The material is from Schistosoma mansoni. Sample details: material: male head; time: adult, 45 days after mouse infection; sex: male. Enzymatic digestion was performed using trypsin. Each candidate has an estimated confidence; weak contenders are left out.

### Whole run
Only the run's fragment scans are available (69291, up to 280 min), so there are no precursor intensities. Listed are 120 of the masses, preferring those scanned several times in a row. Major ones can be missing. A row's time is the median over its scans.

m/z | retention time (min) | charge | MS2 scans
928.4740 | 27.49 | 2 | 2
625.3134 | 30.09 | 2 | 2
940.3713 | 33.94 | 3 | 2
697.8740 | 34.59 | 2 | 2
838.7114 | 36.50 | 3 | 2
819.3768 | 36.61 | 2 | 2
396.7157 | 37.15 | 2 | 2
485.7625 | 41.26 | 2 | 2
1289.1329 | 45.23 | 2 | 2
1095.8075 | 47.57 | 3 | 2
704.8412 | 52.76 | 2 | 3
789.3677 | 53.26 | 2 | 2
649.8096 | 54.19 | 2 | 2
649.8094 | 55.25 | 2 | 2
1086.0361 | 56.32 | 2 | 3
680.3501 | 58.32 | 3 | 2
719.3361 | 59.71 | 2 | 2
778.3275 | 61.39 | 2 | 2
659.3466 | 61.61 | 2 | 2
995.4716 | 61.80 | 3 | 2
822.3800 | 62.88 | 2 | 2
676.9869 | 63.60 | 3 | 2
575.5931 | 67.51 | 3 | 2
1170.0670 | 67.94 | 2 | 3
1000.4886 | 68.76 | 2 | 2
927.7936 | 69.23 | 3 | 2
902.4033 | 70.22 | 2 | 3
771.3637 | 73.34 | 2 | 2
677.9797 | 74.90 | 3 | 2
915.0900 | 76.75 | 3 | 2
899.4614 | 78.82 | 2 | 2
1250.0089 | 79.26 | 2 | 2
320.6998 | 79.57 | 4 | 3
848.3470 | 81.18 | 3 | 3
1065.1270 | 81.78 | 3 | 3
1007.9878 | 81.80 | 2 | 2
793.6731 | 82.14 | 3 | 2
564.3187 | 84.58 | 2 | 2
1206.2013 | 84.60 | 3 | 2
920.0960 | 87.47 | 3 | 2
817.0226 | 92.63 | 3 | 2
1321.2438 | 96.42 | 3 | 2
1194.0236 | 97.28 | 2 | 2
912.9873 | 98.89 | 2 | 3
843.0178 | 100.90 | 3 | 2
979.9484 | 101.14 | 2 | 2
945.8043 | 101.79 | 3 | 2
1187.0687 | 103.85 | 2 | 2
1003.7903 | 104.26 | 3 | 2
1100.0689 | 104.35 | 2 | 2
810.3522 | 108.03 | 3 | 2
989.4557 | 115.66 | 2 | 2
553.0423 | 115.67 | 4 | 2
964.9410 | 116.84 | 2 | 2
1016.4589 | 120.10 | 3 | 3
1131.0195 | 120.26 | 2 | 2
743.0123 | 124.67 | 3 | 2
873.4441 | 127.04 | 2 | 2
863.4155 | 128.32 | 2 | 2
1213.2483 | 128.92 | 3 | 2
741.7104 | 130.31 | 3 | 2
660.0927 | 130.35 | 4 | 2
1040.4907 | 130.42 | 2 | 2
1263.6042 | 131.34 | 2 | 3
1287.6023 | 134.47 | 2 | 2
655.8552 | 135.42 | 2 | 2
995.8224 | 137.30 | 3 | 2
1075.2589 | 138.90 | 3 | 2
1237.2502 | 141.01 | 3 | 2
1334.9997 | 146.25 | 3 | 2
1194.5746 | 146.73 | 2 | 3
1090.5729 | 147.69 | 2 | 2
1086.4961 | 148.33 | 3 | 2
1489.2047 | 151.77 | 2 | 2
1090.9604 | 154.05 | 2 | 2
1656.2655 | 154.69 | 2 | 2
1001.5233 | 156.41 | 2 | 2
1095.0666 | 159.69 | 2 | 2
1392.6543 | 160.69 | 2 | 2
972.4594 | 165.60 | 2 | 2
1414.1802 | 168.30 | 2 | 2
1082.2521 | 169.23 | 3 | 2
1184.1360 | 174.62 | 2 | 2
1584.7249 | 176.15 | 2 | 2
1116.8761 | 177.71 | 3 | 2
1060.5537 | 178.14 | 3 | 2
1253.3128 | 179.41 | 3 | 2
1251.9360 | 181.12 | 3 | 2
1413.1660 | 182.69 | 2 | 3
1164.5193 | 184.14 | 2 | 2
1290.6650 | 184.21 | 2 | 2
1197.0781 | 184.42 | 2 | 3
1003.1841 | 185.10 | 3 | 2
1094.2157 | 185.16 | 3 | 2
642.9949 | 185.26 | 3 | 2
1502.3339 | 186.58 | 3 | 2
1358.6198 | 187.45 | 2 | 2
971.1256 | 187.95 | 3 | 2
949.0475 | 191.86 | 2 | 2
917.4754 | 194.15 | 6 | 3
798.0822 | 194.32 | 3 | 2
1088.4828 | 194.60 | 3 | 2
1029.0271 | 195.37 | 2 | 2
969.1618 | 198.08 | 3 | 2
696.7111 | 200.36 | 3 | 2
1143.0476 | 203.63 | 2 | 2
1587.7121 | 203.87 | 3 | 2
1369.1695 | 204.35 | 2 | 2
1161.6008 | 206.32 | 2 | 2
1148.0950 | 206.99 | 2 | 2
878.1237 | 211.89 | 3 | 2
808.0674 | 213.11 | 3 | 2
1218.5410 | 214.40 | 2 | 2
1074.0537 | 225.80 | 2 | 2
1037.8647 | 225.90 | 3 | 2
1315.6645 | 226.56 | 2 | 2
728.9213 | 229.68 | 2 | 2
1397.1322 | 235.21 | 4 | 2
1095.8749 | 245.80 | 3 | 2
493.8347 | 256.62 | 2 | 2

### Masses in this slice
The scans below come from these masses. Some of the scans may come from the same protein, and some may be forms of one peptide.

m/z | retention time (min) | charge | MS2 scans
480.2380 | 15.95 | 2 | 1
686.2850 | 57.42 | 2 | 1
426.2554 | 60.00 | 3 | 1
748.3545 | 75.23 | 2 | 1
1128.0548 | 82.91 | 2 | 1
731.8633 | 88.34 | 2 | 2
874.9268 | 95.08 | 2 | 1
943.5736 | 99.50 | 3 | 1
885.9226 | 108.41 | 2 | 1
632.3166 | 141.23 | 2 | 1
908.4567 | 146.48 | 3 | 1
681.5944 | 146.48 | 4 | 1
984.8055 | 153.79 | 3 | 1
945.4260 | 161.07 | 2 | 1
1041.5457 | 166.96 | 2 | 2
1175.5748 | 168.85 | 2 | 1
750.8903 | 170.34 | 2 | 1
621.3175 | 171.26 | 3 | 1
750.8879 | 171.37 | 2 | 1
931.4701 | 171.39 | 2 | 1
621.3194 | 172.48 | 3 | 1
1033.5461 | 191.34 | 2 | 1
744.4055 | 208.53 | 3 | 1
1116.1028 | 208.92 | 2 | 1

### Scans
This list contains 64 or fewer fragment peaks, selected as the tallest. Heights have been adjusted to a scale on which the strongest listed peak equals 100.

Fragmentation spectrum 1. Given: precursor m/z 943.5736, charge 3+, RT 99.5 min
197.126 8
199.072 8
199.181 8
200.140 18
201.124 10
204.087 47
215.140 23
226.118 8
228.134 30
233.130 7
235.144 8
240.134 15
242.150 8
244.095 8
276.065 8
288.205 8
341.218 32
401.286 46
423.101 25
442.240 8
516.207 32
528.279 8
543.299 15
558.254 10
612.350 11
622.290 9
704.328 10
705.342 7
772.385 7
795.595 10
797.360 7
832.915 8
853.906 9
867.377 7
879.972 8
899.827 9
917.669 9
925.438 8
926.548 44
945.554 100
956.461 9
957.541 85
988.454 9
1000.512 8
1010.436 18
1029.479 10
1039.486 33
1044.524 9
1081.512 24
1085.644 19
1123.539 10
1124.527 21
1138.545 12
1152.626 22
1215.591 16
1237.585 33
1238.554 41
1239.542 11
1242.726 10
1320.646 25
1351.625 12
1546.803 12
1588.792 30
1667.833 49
Peak annotations: none
Assignment: unknown

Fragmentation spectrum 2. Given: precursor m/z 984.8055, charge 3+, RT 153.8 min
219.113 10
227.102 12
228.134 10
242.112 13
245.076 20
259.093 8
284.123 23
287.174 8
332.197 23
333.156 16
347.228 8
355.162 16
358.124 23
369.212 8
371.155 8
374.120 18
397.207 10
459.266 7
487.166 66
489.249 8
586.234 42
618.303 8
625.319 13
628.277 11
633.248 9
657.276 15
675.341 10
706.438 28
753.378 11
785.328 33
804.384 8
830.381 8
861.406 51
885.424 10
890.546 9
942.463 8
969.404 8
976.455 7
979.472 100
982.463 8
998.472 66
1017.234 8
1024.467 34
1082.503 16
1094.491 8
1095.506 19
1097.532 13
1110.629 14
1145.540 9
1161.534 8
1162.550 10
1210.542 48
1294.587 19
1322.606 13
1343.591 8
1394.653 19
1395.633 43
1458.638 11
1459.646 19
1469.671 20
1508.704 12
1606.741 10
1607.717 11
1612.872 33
Peak annotations:
y8 979.47
b3 332.20
y12 1469.67
b23-17^2 1294.59
b25-17^2 1394.65
y19-17^2 1095.51
internal PEQ 355.16
internal FAN 333.16
y11 1322.61
y5 625.32
y6 753.38
y13 1606.74
internal PEQYD 633.25
y20^2 1161.53
y3 347.23
y9 1094.49
Assignment: AIFANIDQQSGTVHFLDDPEQYDSIK via the M+1 peak
Certainty: 0.75
Alternatives: AIFAN[+0.9840]IDQQSGTVHFLDDPEQYDSIK (confidence 0.10)
Deamidation and a 13C precursor both add about 1 Da.
From: COP9 signalosome complex subunit 3 (A0A5K4FDN4)

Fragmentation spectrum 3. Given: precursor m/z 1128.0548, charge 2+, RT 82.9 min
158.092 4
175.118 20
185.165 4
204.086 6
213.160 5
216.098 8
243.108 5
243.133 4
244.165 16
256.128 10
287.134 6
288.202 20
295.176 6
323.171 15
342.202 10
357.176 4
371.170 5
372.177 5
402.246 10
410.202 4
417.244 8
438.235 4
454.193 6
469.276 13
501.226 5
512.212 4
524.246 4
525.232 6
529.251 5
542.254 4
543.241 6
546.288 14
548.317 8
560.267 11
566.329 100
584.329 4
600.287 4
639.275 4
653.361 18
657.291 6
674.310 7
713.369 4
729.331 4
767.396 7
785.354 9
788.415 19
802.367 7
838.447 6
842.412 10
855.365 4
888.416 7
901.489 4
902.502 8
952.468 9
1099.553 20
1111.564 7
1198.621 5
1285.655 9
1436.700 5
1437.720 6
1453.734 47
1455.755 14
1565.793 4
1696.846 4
Peak annotations:
y6 566.33
y15 1453.73
y11 1099.55
y7 653.36
y2 244.17
internal PPGA 323.17
y5 469.28
b6 560.27
b3-18 256.13
y13 1285.66
internal TN 216.10
b7 674.31
b8 802.37
b6-17 543.24
y9 838.45
internal TNA 287.13
internal NQ 243.11
y12 1198.62
b6-18 542.25
b4-18 357.18
Assignment: SSVTNANQPASVFNANSPPGAPK
Certainty: 0.99
From: Protein transport protein SEC23 (A0A3Q0KJQ2)

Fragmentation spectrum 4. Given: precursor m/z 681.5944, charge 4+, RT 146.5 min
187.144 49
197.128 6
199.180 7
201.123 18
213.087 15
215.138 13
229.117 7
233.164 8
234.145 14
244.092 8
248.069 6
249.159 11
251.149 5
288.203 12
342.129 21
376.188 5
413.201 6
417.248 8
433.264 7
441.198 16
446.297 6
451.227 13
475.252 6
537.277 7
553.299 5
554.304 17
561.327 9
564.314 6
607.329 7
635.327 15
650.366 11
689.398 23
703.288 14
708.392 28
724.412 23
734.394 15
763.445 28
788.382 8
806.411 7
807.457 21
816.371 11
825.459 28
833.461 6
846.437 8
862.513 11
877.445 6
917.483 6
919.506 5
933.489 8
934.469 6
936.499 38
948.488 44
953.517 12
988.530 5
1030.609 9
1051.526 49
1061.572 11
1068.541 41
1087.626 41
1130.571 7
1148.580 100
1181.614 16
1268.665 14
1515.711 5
Peak annotations:
y9-17 1051.53
b9 948.49
y9 1068.54
y8-17 936.50
y7 825.46
y6 724.41
y7-18 807.46
y4 554.30
y10 1181.61
b7 734.39
b6 635.33
y11 1268.67
internal HVVD 451.23
y2 288.20
y8 953.52
y5-17 650.37
b10 1061.57
y3 417.25
y4-17 537.28
a6 607.33
b8 833.46
internal VDIF 475.25
y13 1515.71
internal DIF 376.19
Assignment: AAQNLHVVDIFSC[+57.0215]SLDQTGLHELR
Certainty: 0.99
From: Protein transport protein SEC23 (A0A3Q0KJQ2)
Apparently also in the isolation window: TIPDEVFDLVSK [z=2] - b2 215.14, y2 234.15, y4 446.30, y5 561.33, y6 708.39, y10 1148.58

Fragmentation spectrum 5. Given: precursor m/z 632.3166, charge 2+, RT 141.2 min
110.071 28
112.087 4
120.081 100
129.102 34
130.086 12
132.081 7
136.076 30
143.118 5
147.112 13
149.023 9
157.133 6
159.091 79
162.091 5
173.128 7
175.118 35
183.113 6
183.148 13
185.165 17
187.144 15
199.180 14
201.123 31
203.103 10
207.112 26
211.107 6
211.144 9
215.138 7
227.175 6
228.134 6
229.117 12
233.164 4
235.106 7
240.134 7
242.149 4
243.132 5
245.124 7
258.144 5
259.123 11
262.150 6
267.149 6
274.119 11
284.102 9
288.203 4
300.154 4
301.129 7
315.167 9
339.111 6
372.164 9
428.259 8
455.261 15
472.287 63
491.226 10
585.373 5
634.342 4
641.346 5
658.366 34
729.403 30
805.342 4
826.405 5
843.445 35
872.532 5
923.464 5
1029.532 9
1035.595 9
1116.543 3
Peak annotations:
Imm-F 120.08
Imm-W 159.09
y4 472.29
y7 843.45
y1 175.12
y5 658.37
internal IS 201.12
y6 729.40
a2 207.11
y4-17 455.26
internal PI-28 183.15
internal SW 274.12
y8 1029.53
internal PI 211.14
internal WNA 372.16
internal WN 301.13
internal IS-28 173.13
b2 235.11
y2-17 245.12
y2 262.15
internal IS-18 183.11
y5-17 641.35
Imm-R-17 112.09
y9 1116.54
Assignment: FSWNAWPISR
Certainty: 0.99
From: Protein transport protein SEC23 (A0A3Q0KJQ2)

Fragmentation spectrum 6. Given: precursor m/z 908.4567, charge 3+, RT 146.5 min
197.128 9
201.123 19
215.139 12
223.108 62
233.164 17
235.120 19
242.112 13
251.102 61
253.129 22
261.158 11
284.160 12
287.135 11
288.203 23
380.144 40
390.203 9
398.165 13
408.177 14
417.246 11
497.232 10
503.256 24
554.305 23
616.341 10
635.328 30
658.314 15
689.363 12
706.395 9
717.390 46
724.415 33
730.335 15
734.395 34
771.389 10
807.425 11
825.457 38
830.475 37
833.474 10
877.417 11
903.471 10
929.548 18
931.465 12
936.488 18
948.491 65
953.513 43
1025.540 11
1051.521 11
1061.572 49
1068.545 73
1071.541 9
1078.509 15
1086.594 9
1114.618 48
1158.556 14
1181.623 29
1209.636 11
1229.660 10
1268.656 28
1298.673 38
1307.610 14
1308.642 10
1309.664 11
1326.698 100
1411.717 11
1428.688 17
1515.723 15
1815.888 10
The same neutral mass as scan 4, at another charge and at about the same time. Recurring here: that scan's y4, y6, y7, y8, y9, y10, y11 and y13.
Peak annotations:
y9 1068.55
b9 948.49
b10 1061.57
y8 953.51
y7 825.46
b7 734.40
y6 724.42
b6 635.33
y10 1181.62
y11 1268.66
y2 288.20
y4 554.31
b3-18 253.13
internal SL 201.12
y8-17 936.49
internal IF-28 233.16
y12 1428.69
y13 1515.72
b9-17 931.47
y3 417.25
internal IF 261.16
internal QTG 287.14
b16-17^2 877.42
y9-17 1051.52
b8 833.47
y6-18 706.40
Assignment: AAQNLHVVDIFSC[+57.0215]SLDQTGLHELR
Certainty: 0.99
From: Protein transport protein SEC23 (A0A3Q0KJQ2)

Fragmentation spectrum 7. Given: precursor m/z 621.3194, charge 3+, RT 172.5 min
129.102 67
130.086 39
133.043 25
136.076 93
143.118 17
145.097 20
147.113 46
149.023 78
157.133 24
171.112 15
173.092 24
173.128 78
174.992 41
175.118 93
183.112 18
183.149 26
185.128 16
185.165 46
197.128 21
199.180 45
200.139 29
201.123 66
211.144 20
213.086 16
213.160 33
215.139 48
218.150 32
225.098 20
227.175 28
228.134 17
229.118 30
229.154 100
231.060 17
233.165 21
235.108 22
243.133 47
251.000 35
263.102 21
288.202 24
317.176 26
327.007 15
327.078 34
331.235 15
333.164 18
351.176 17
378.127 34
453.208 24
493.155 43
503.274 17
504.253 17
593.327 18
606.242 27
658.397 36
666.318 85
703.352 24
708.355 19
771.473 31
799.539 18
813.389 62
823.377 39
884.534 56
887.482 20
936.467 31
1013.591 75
Peak annotations:
b6 666.32
y1-18 129.10
y2-17 201.12
b7 813.39
y1 147.11
internal DDFD 493.16
y7 823.38
y1-17 130.09
internal DDF 378.13
y2 218.15
y8 936.47
y2-18 200.14
internal HSLD 453.21
y6 708.36
b3-18 333.16
y5 593.33
b3 351.18
y3 331.24
Assignment: NVHSLDFILDDFDIAK
Certainty: 0.90
From: COP9 signalosome complex subunit 3 (A0A5K4FDN4)

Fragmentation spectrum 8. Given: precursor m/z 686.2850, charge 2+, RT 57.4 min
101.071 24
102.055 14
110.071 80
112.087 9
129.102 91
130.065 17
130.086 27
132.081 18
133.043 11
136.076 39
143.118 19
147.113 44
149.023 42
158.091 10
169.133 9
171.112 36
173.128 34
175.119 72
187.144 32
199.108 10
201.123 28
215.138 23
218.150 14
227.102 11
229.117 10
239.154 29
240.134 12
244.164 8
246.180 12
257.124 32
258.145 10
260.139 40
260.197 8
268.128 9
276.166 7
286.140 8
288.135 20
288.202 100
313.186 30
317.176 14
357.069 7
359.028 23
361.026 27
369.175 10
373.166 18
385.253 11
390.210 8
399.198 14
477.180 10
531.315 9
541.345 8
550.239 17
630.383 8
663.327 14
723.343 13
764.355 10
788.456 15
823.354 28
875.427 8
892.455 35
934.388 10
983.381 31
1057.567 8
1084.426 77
Peak annotations:
y8 1084.43
y1 175.12
a2 260.14
y7 983.38
y6 823.35
b2 288.14
y4 550.24
y5 663.33
Imm-C(cam) 133.04
y1-17 158.09
Imm-R-17 112.09
y3 390.21
y2 276.17
Assignment: TWTC[+57.0215]C[+57.0215]LC[+57.0215]NTR
Certainty: 0.99
From: Protein transport protein SEC23 (A0A3Q0KJQ2)

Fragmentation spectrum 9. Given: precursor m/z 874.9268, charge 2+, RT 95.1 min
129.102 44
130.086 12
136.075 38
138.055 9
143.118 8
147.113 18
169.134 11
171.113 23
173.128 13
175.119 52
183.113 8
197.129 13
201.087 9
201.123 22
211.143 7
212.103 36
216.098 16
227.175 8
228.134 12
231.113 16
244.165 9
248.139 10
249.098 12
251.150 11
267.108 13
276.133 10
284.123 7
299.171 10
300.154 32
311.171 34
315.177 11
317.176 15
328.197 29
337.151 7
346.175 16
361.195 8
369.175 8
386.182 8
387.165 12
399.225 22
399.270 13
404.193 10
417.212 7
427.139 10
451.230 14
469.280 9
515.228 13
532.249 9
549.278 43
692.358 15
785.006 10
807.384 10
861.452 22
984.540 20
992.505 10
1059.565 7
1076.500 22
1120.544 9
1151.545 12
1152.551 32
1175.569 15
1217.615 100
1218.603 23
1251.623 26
Peak annotations:
y10 1217.62
y1 175.12
y4 549.28
Imm-Y 136.08
y7 861.45
b4-17 515.23
b3-17 387.17
y8 992.51
a2 248.14
b2 276.13
b3 404.19
y9 1120.54
b4 532.25
b3-18 386.18
Assignment: QFQQPQMAQLPYNR
Certainty: 0.99
From: Protein transport protein SEC23 (A0A3Q0KJQ2)
Apparently also in the isolation window: VAEVVVTKDDC[+57.0215]LLMR [z=2] - b2 171.11, b3 300.15, b4 399.23, y5 692.36, y6 807.38

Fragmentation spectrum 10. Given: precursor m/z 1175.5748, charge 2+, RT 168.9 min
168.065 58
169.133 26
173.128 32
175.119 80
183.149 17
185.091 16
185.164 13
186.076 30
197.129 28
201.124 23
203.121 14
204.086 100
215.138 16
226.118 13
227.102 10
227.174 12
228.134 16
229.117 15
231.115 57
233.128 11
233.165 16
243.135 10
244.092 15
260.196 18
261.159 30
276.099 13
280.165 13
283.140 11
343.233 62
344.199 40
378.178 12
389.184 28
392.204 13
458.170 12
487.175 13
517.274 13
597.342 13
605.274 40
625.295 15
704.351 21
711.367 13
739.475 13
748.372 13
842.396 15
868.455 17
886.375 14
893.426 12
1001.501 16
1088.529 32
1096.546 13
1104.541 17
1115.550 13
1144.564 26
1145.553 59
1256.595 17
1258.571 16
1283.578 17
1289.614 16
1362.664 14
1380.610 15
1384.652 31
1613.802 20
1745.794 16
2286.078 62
Peak annotations:
y11 1145.55
b2 231.12
b3 344.20
y5 605.27
y10 1088.53
y6 704.35
y2 260.20
y12-17 1256.60
internal LGG 228.13
y17 1745.79
a2 203.12
internal QGP 283.14
Assignment: VMLFLGGPC[+57.0215]TQGPGMVVDDDLK via the M+1 peak
Certainty: 0.90
From: Protein transport protein SEC23 (A0A3Q0KJQ2)

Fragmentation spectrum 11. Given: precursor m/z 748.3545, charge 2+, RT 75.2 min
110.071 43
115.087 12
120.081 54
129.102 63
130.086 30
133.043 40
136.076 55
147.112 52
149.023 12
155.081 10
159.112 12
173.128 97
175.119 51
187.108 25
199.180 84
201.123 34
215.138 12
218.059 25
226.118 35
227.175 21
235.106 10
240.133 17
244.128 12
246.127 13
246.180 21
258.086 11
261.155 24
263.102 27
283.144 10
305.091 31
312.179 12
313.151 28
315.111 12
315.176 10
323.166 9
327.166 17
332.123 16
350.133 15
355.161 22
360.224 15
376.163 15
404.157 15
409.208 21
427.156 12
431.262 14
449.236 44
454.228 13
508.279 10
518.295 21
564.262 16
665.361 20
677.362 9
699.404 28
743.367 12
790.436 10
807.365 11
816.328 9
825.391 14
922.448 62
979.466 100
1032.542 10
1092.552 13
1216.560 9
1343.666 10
Peak annotations:
y9 979.47
y1-18 129.10
y8 922.45
Imm-F 120.08
y1 147.11
Imm-C(cam) 133.04
b3-18 226.12
internal SGC[+57.0215] 305.09
y1-17 130.09
b2 187.11
y2 246.18
y5 518.30
y6 665.36
y3 360.22
b4 404.16
a4 376.16
y7 825.39
y4 431.26
y10 1092.55
a2 159.11
b3 244.13
internal GPC[+57.0215] 315.11
Assignment: VSGC[+57.0215]IGPC[+57.0215]FSANVK
Certainty: 0.99
From: Protein transport protein SEC23 (A0A3Q0KJQ2)

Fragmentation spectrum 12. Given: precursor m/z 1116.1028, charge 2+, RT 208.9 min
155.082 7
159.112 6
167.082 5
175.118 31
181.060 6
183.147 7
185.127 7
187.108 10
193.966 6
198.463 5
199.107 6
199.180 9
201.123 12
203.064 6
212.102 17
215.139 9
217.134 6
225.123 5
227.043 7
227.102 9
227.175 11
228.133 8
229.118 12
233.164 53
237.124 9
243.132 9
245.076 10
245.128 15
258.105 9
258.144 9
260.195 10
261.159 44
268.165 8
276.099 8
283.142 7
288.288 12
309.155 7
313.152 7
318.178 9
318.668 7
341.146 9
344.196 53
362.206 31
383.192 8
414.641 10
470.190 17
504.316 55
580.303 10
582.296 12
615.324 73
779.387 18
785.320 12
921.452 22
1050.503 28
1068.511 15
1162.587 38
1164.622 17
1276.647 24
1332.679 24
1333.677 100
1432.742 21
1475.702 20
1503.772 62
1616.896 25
Peak annotations:
y6 615.32
y11 1162.59
y1 175.12
b17 1616.90
y13 1332.68
b2 187.11
a2 159.11
Assignment: SVGTALSIAVGLLEAAYPNTGAR
Certainty: 0.60
Alternatives: other (confidence 0.40)
From: Protein transport protein SEC23 (A0A3Q0KJQ2), if the peptide is right

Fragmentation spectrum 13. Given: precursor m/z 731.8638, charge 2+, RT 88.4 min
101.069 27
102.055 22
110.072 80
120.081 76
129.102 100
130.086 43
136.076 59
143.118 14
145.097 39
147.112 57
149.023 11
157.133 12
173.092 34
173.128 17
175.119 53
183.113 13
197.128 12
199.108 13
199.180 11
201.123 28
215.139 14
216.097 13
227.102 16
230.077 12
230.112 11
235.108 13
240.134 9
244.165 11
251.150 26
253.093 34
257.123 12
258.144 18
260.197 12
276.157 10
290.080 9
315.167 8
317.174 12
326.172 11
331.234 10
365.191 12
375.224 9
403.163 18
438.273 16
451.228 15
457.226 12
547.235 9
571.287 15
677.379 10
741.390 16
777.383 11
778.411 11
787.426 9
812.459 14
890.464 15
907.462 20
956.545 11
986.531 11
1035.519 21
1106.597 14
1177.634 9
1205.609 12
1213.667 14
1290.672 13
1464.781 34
Peak annotations:
y1-18 129.10
y1 147.11
y1-17 130.09
a2 145.10
b2 173.09
Imm-E 102.06
y2-18 258.14
y7 890.46
y6 777.38
b3 230.11
y2 276.16
y3 375.22
Assignment: TAGSANALC[+57.0215]ELVEK
Certainty: 0.99
From: COP9 signalosome complex subunit 3 (A0A5K4FDN4)

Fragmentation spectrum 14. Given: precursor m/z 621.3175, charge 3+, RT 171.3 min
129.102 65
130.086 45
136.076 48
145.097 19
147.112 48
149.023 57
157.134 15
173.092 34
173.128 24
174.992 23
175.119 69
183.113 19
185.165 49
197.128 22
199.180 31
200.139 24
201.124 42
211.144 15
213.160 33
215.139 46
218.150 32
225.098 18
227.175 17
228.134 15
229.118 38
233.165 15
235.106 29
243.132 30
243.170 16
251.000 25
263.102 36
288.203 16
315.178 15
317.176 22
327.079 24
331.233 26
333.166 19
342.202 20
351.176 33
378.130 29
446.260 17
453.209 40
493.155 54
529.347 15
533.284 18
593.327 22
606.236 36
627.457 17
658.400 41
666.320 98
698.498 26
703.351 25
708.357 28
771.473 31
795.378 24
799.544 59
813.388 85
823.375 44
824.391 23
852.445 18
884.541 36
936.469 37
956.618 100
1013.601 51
Same precursor as scan 7. Recurring here: scan 7's b7, y1, y2, y3, y5, y6, y7 and y8.
Peak annotations:
b6 666.32
b7 813.39
y1-18 129.10
internal DDFD 493.16
y1 147.11
y1-17 130.09
y7 823.38
y2-17 201.12
internal HSLD 453.21
y8 936.47
b3 351.18
y2 218.15
internal DDF 378.13
y6 708.36
y3 331.23
b7-18 795.38
y2-18 200.14
y5 593.33
internal ILD 342.20
b3-18 333.17
b5-18 533.28
y4 446.26
Assignment: NVHSLDFILDDFDIAK
Certainty: 0.99
From: COP9 signalosome complex subunit 3 (A0A5K4FDN4)

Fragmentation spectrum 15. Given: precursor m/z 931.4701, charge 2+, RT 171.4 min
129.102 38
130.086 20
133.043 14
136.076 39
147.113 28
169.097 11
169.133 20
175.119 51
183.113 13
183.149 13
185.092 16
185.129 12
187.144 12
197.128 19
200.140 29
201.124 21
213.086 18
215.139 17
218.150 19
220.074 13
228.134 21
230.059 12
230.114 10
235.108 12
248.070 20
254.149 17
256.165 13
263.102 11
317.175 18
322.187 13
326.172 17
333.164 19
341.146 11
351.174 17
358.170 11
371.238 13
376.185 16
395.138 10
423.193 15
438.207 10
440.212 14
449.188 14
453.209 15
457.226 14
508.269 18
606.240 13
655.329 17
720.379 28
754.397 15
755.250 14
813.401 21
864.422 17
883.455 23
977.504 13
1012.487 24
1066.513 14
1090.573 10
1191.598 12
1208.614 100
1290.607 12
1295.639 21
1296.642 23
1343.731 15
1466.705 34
Same neutral mass as scan 14, in a different charge state and at about the same time. Recurring here: that scan's b3, b7, y1 and y2.
Peak annotations:
y1-18 129.10
y2-18 200.14
y1 147.11
y2-17 201.12
b7 813.40
y1-17 130.09
b3-18 333.16
y2 218.15
b3 351.17
b4 438.21
Assignment: NVHSLDFILDDFDIAK
Certainty: 0.90
From: COP9 signalosome complex subunit 3 (A0A5K4FDN4)

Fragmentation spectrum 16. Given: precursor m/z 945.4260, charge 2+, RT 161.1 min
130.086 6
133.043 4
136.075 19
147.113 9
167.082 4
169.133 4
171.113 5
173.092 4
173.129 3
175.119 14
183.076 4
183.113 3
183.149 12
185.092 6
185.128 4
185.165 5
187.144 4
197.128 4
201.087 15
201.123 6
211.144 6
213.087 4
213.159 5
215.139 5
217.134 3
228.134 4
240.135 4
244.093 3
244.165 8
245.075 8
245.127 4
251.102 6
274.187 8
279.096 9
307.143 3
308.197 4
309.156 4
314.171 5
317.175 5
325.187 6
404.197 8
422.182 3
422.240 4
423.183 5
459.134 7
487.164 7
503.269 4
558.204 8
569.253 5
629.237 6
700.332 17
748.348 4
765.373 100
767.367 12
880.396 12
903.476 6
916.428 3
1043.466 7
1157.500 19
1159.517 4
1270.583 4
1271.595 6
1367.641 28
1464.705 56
Peak annotations:
y6 765.37
y12 1464.71
y11 1367.64
Imm-Y 136.08
y9 1157.50
internal PPINYD 700.33
y1 175.12
internal PI-28 183.15
y7 880.40
b2 279.10
y8 1043.47
internal PI 211.14
internal DP-28 185.09
a2 251.10
y10 isotope 1271.60
internal PIN 325.19
y4 569.25
internal IN 228.13
Imm-C(cam) 133.04
y10 1270.58
internal PV 197.13
internal PV-28 169.13
internal DP 213.09
y2-17 245.13
y6-17 748.35
internal PPI 308.20
internal PPIN 422.24
y3 422.18
Assignment: YDFPPINYDPVFC[+57.0215]SR
Certainty: 0.99
From: Protein transport protein SEC23 (A0A3Q0KJQ2)

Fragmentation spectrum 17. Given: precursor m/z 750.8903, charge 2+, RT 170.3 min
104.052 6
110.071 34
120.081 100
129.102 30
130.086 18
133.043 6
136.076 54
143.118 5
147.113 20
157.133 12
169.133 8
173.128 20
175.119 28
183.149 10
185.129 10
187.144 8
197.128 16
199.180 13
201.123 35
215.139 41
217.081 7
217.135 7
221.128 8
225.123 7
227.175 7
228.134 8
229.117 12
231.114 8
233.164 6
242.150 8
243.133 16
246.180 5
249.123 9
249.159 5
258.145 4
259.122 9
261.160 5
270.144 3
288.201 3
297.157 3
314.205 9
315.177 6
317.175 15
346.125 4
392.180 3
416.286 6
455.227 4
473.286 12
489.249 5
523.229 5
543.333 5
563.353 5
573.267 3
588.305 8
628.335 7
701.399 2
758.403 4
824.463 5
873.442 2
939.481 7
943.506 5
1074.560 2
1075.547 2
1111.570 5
Peak annotations:
Imm-F 120.08
a2 215.14
y1-18 129.10
y1 147.11
y1-17 130.09
b2 243.13
y8 939.48
b2-18 225.12
y4 416.29
y2 246.18
y5 563.35
y7 824.46
y10 1111.57
Assignment: ELFTADFNFGLVK
Certainty: 0.99
From: COP9 signalosome complex subunit 3 (A0A5K4FDN4)

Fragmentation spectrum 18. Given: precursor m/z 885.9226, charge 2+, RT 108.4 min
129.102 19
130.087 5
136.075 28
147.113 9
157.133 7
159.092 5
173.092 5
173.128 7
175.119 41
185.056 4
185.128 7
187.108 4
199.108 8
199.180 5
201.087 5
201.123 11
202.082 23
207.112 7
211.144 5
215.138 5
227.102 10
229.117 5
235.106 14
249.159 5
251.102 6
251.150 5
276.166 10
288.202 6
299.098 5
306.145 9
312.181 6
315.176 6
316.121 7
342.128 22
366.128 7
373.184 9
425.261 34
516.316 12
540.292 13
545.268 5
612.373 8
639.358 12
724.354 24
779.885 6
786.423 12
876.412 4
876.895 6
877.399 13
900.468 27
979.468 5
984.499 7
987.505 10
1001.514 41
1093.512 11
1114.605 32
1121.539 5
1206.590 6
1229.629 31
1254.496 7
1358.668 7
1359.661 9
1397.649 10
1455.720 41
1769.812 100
Peak annotations:
y1 175.12
y8 1001.51
y12 1455.72
y3 425.26
y9 1114.61
y10 1229.63
y7 900.47
b2 202.08
internal PED 342.13
y4 540.29
y6 786.42
y5 639.36
internal DL-28 201.12
internal PE 227.10
y11 isotope 1359.66
internal PE-28 199.11
b3 316.12
y11 1358.67
y8-17 984.50
y2 312.18
internal DL 229.12
internal LT 215.14
internal LH 251.15
b3-17 299.10
b2-17 185.06
Assignment: SNNPEDLTNFVDLHR
Certainty: 0.99
From: COP9 signalosome complex subunit 3 (A0A5K4FDN4)

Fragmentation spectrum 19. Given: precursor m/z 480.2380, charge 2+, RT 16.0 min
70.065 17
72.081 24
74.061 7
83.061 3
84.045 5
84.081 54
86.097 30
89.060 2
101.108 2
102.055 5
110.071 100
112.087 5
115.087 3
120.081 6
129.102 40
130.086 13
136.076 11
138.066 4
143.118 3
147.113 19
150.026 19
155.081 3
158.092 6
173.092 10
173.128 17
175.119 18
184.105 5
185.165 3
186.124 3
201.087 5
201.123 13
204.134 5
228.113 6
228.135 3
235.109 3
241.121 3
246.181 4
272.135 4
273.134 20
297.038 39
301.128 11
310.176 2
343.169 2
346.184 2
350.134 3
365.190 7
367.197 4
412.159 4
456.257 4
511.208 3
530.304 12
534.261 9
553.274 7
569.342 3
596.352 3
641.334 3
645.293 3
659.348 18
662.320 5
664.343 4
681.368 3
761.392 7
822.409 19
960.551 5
Peak annotations:
Imm-H 110.07
Imm-L/I 86.10
a2 273.13
y7 822.41
y1 175.12
y6 659.35
y5 530.30
Imm-Y 136.08
b2 301.13
y1-17 158.09
Imm-R-17 112.09
Imm-E 102.06
Imm-E-18 84.05
b3-18 412.16
y2-17 272.14
y4-17 456.26
internal YEG 350.13
y6-18 641.33
y3-17 343.17
Assignment: HYEGLANR
Certainty: 0.99
From: Protein transport protein SEC23 (A0A3Q0KJQ2)

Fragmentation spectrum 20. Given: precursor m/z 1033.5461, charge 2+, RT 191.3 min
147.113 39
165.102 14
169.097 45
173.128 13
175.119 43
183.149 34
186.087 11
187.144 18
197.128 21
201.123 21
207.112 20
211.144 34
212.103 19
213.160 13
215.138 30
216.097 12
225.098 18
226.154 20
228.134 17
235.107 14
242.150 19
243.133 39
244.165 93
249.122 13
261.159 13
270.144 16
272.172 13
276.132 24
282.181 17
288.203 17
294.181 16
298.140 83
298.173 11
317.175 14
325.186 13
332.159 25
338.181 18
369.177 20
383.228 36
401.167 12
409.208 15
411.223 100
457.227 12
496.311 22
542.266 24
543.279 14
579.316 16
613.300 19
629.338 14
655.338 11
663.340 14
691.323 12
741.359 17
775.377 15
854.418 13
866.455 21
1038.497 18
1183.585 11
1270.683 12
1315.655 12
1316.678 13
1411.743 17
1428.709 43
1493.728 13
Peak annotations:
b4 411.22
y2 244.17
internal PAE 298.14
b13-17 1428.71
y1 147.11
a4 383.23
a2 183.15
b2 211.14
internal PAELM 542.27
y2-18 226.15
internal PAELMA 613.30
y12 1411.74
b3 282.18
b12 1316.68
Assignment: LPAELMAQFTTLEYTIPK
Certainty: 0.90
From: Protein transport protein SEC23 (A0A3Q0KJQ2)

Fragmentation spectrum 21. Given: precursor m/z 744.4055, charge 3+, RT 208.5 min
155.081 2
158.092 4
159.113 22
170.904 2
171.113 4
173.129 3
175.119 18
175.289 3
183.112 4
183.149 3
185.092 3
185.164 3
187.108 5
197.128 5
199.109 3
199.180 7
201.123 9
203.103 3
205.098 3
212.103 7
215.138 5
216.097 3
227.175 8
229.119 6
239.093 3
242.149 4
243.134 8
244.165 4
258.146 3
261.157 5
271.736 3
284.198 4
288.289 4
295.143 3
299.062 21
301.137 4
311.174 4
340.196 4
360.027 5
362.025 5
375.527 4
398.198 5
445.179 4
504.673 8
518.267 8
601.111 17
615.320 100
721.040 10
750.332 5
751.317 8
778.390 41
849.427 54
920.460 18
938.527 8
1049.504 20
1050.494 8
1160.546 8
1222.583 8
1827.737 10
Peak annotations:
y6 615.32
y8 849.43
y7 778.39
a2 159.11
y10 1049.50
y1 175.12
y9 920.46
internal LS 201.12
y5 518.27
internal LE 243.13
b11-18 938.53
internal LL 227.18
internal LL-28 199.18
internal PN 212.10
internal LE-28 215.14
b2 187.11
b5-18 398.20
y1-17 158.09
internal LS-18 183.11
internal IAV 284.20
internal AV 171.11
internal VGT 258.15
internal NT 216.10
internal LS-28 173.13
Assignment: SVGTALSIAVGLLEAAYPNTGAR
Certainty: 0.90
From: Protein transport protein SEC23 (A0A3Q0KJQ2)

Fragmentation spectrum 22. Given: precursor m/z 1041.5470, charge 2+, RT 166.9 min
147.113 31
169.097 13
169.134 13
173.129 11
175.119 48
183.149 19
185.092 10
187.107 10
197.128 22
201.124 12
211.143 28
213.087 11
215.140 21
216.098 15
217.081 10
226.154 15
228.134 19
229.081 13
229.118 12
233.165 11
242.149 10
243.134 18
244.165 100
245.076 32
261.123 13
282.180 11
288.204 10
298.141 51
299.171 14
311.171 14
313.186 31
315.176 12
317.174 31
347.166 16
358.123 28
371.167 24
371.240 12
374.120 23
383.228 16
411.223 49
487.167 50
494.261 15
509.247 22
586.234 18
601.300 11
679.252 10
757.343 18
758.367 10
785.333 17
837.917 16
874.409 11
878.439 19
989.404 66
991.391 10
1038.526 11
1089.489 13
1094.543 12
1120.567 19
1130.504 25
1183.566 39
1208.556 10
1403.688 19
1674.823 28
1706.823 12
Compared with scan 20, this peptide measures about 16.00 Da heavier. Shared peaks include scan 20's b2, b3, b4, y1 and y2.
Peak annotations:
y2 244.17
b4 411.22
y1 147.11
b2 211.14
a2 183.15
a4 383.23
y2-18 226.15
b3 282.18
Assignment: LPAELM[+15.9949]AQFTTLEYTIPK
Certainty: 0.90
From: Protein transport protein SEC23 (A0A3Q0KJQ2)

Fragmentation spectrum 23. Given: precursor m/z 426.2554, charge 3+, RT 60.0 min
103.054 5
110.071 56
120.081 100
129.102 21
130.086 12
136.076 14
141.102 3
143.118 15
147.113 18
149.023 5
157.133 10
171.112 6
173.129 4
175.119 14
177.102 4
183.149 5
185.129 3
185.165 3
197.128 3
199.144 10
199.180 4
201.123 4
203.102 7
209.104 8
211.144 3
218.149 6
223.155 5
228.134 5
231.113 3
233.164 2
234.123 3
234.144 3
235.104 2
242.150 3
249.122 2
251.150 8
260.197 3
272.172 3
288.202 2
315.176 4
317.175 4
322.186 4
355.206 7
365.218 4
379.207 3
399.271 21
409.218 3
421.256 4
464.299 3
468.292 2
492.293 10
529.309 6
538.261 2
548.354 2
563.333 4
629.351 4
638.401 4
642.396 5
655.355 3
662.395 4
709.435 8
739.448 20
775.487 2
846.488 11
Peak annotations:
Imm-F 120.08
Imm-H 110.07
y1-18 129.10
y1 147.11
internal GI-28 143.12
y1-17 130.09
y8 846.49
internal LH 251.15
internal HA 209.10
y7 709.44
y3 355.21
internal GI 171.11
y2 218.15
internal LH-28 223.16
y6 638.40
internal LHA 322.19
y2-17 201.12
internal GILH 421.26
a2 177.10
internal HAAV 379.21
internal AAV 242.15
y4 468.29
Assignment: FGILHAAVIHAK
Certainty: 0.99
From: COP9 signalosome complex subunit 3 (A0A5K4FDN4)

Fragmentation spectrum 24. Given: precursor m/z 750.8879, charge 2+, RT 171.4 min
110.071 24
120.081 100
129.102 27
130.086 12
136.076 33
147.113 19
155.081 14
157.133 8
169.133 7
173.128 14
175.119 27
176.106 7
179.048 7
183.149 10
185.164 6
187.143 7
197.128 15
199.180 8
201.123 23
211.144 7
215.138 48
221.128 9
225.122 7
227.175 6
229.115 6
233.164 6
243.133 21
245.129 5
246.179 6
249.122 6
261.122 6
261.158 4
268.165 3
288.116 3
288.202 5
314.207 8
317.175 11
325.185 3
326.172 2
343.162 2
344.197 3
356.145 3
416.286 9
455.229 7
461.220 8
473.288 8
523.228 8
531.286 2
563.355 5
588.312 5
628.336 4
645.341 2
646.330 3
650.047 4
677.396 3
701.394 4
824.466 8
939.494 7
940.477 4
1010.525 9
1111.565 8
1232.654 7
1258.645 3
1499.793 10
The same precursor as scan 17. The peaks in common include that scan's b2, y1, y2, y4, y5, y7, y8 and y10.
Peak annotations:
Imm-F 120.08
a2 215.14
y1-18 129.10
b2 243.13
y1 147.11
y1-17 130.09
y9 1010.53
y4 416.29
y7 824.47
y10 1111.57
y8 939.49
b2-18 225.12
y2 246.18
y5 563.36
internal TAD 288.12
y11 1258.65
y6 677.40
Assignment: ELFTADFNFGLVK
Certainty: 0.99
From: COP9 signalosome complex subunit 3 (A0A5K4FDN4)

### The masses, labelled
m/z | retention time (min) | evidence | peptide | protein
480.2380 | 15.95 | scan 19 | HYEGLANR | Protein transport protein SEC23 (A0A3Q0KJQ2)
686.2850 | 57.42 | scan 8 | TWTC[+57.0215]C[+57.0215]LC[+57.0215]NTR | Protein transport protein SEC23 (A0A3Q0KJQ2)
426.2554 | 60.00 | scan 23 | FGILHAAVIHAK | COP9 signalosome complex subunit 3 (A0A5K4FDN4)
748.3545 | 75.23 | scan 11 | VSGC[+57.0215]IGPC[+57.0215]FSANVK | Protein transport protein SEC23 (A0A3Q0KJQ2)
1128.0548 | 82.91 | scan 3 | SSVTNANQPASVFNANSPPGAPK | Protein transport protein SEC23 (A0A3Q0KJQ2)
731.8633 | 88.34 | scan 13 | TAGSANALC[+57.0215]ELVEK | COP9 signalosome complex subunit 3 (A0A5K4FDN4)
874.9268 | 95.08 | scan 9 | QFQQPQMAQLPYNR | Protein transport protein SEC23 (A0A3Q0KJQ2)
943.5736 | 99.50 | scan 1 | unlabelled | -
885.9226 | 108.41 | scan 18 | SNNPEDLTNFVDLHR | COP9 signalosome complex subunit 3 (A0A5K4FDN4)
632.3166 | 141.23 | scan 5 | FSWNAWPISR | Protein transport protein SEC23 (A0A3Q0KJQ2)
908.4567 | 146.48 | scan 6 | AAQNLHVVDIFSC[+57.0215]SLDQTGLHELR | Protein transport protein SEC23 (A0A3Q0KJQ2)
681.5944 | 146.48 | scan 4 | AAQNLHVVDIFSC[+57.0215]SLDQTGLHELR | Protein transport protein SEC23 (A0A3Q0KJQ2)
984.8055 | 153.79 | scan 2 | AIFANIDQQSGTVHFLDDPEQYDSIK via the M+1 peak (uncertain) | COP9 signalosome complex subunit 3 (A0A5K4FDN4)
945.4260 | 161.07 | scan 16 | YDFPPINYDPVFC[+57.0215]SR | Protein transport protein SEC23 (A0A3Q0KJQ2)
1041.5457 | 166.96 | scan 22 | LPAELM[+15.9949]AQFTTLEYTIPK | Protein transport protein SEC23 (A0A3Q0KJQ2)
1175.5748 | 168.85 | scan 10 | VMLFLGGPC[+57.0215]TQGPGMVVDDDLK via the M+1 peak | Protein transport protein SEC23 (A0A3Q0KJQ2)
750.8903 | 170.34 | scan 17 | ELFTADFNFGLVK | COP9 signalosome complex subunit 3 (A0A5K4FDN4)
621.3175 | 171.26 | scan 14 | NVHSLDFILDDFDIAK | COP9 signalosome complex subunit 3 (A0A5K4FDN4)
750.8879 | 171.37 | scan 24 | ELFTADFNFGLVK | COP9 signalosome complex subunit 3 (A0A5K4FDN4)
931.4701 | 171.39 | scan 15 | NVHSLDFILDDFDIAK | COP9 signalosome complex subunit 3 (A0A5K4FDN4)
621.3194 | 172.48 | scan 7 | NVHSLDFILDDFDIAK | COP9 signalosome complex subunit 3 (A0A5K4FDN4)
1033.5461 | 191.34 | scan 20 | LPAELMAQFTTLEYTIPK | Protein transport protein SEC23 (A0A3Q0KJQ2)
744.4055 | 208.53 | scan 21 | SVGTALSIAVGLLEAAYPNTGAR | Protein transport protein SEC23 (A0A3Q0KJQ2)
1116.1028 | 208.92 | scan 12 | SVGTALSIAVGLLEAAYPNTGAR (uncertain) | Protein transport protein SEC23 (A0A3Q0KJQ2), if the peptide is right

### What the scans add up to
- Scans 2, 7, 13, 14, 15, 17, 18, 23 and 24: 6 peptides of COP9 signalosome complex subunit 3 (A0A5K4FDN4). These scans cover residues 16-29, 37-64, 270-297 and 347-372 of its 422 residues.
- Scans 3, 4, 5, 6, 8, 9, 10, 11, 16, 19, 20, 21 and 22: 11 peptides of Protein transport protein SEC23 (A0A3Q0KJQ2). These scans cover residues 19-28, 49-63, 80-89, 104-121, 207-229, 237-250, 285-329, 352-383 and 438-451 of its 797 residues. Scan 12 may belong here too.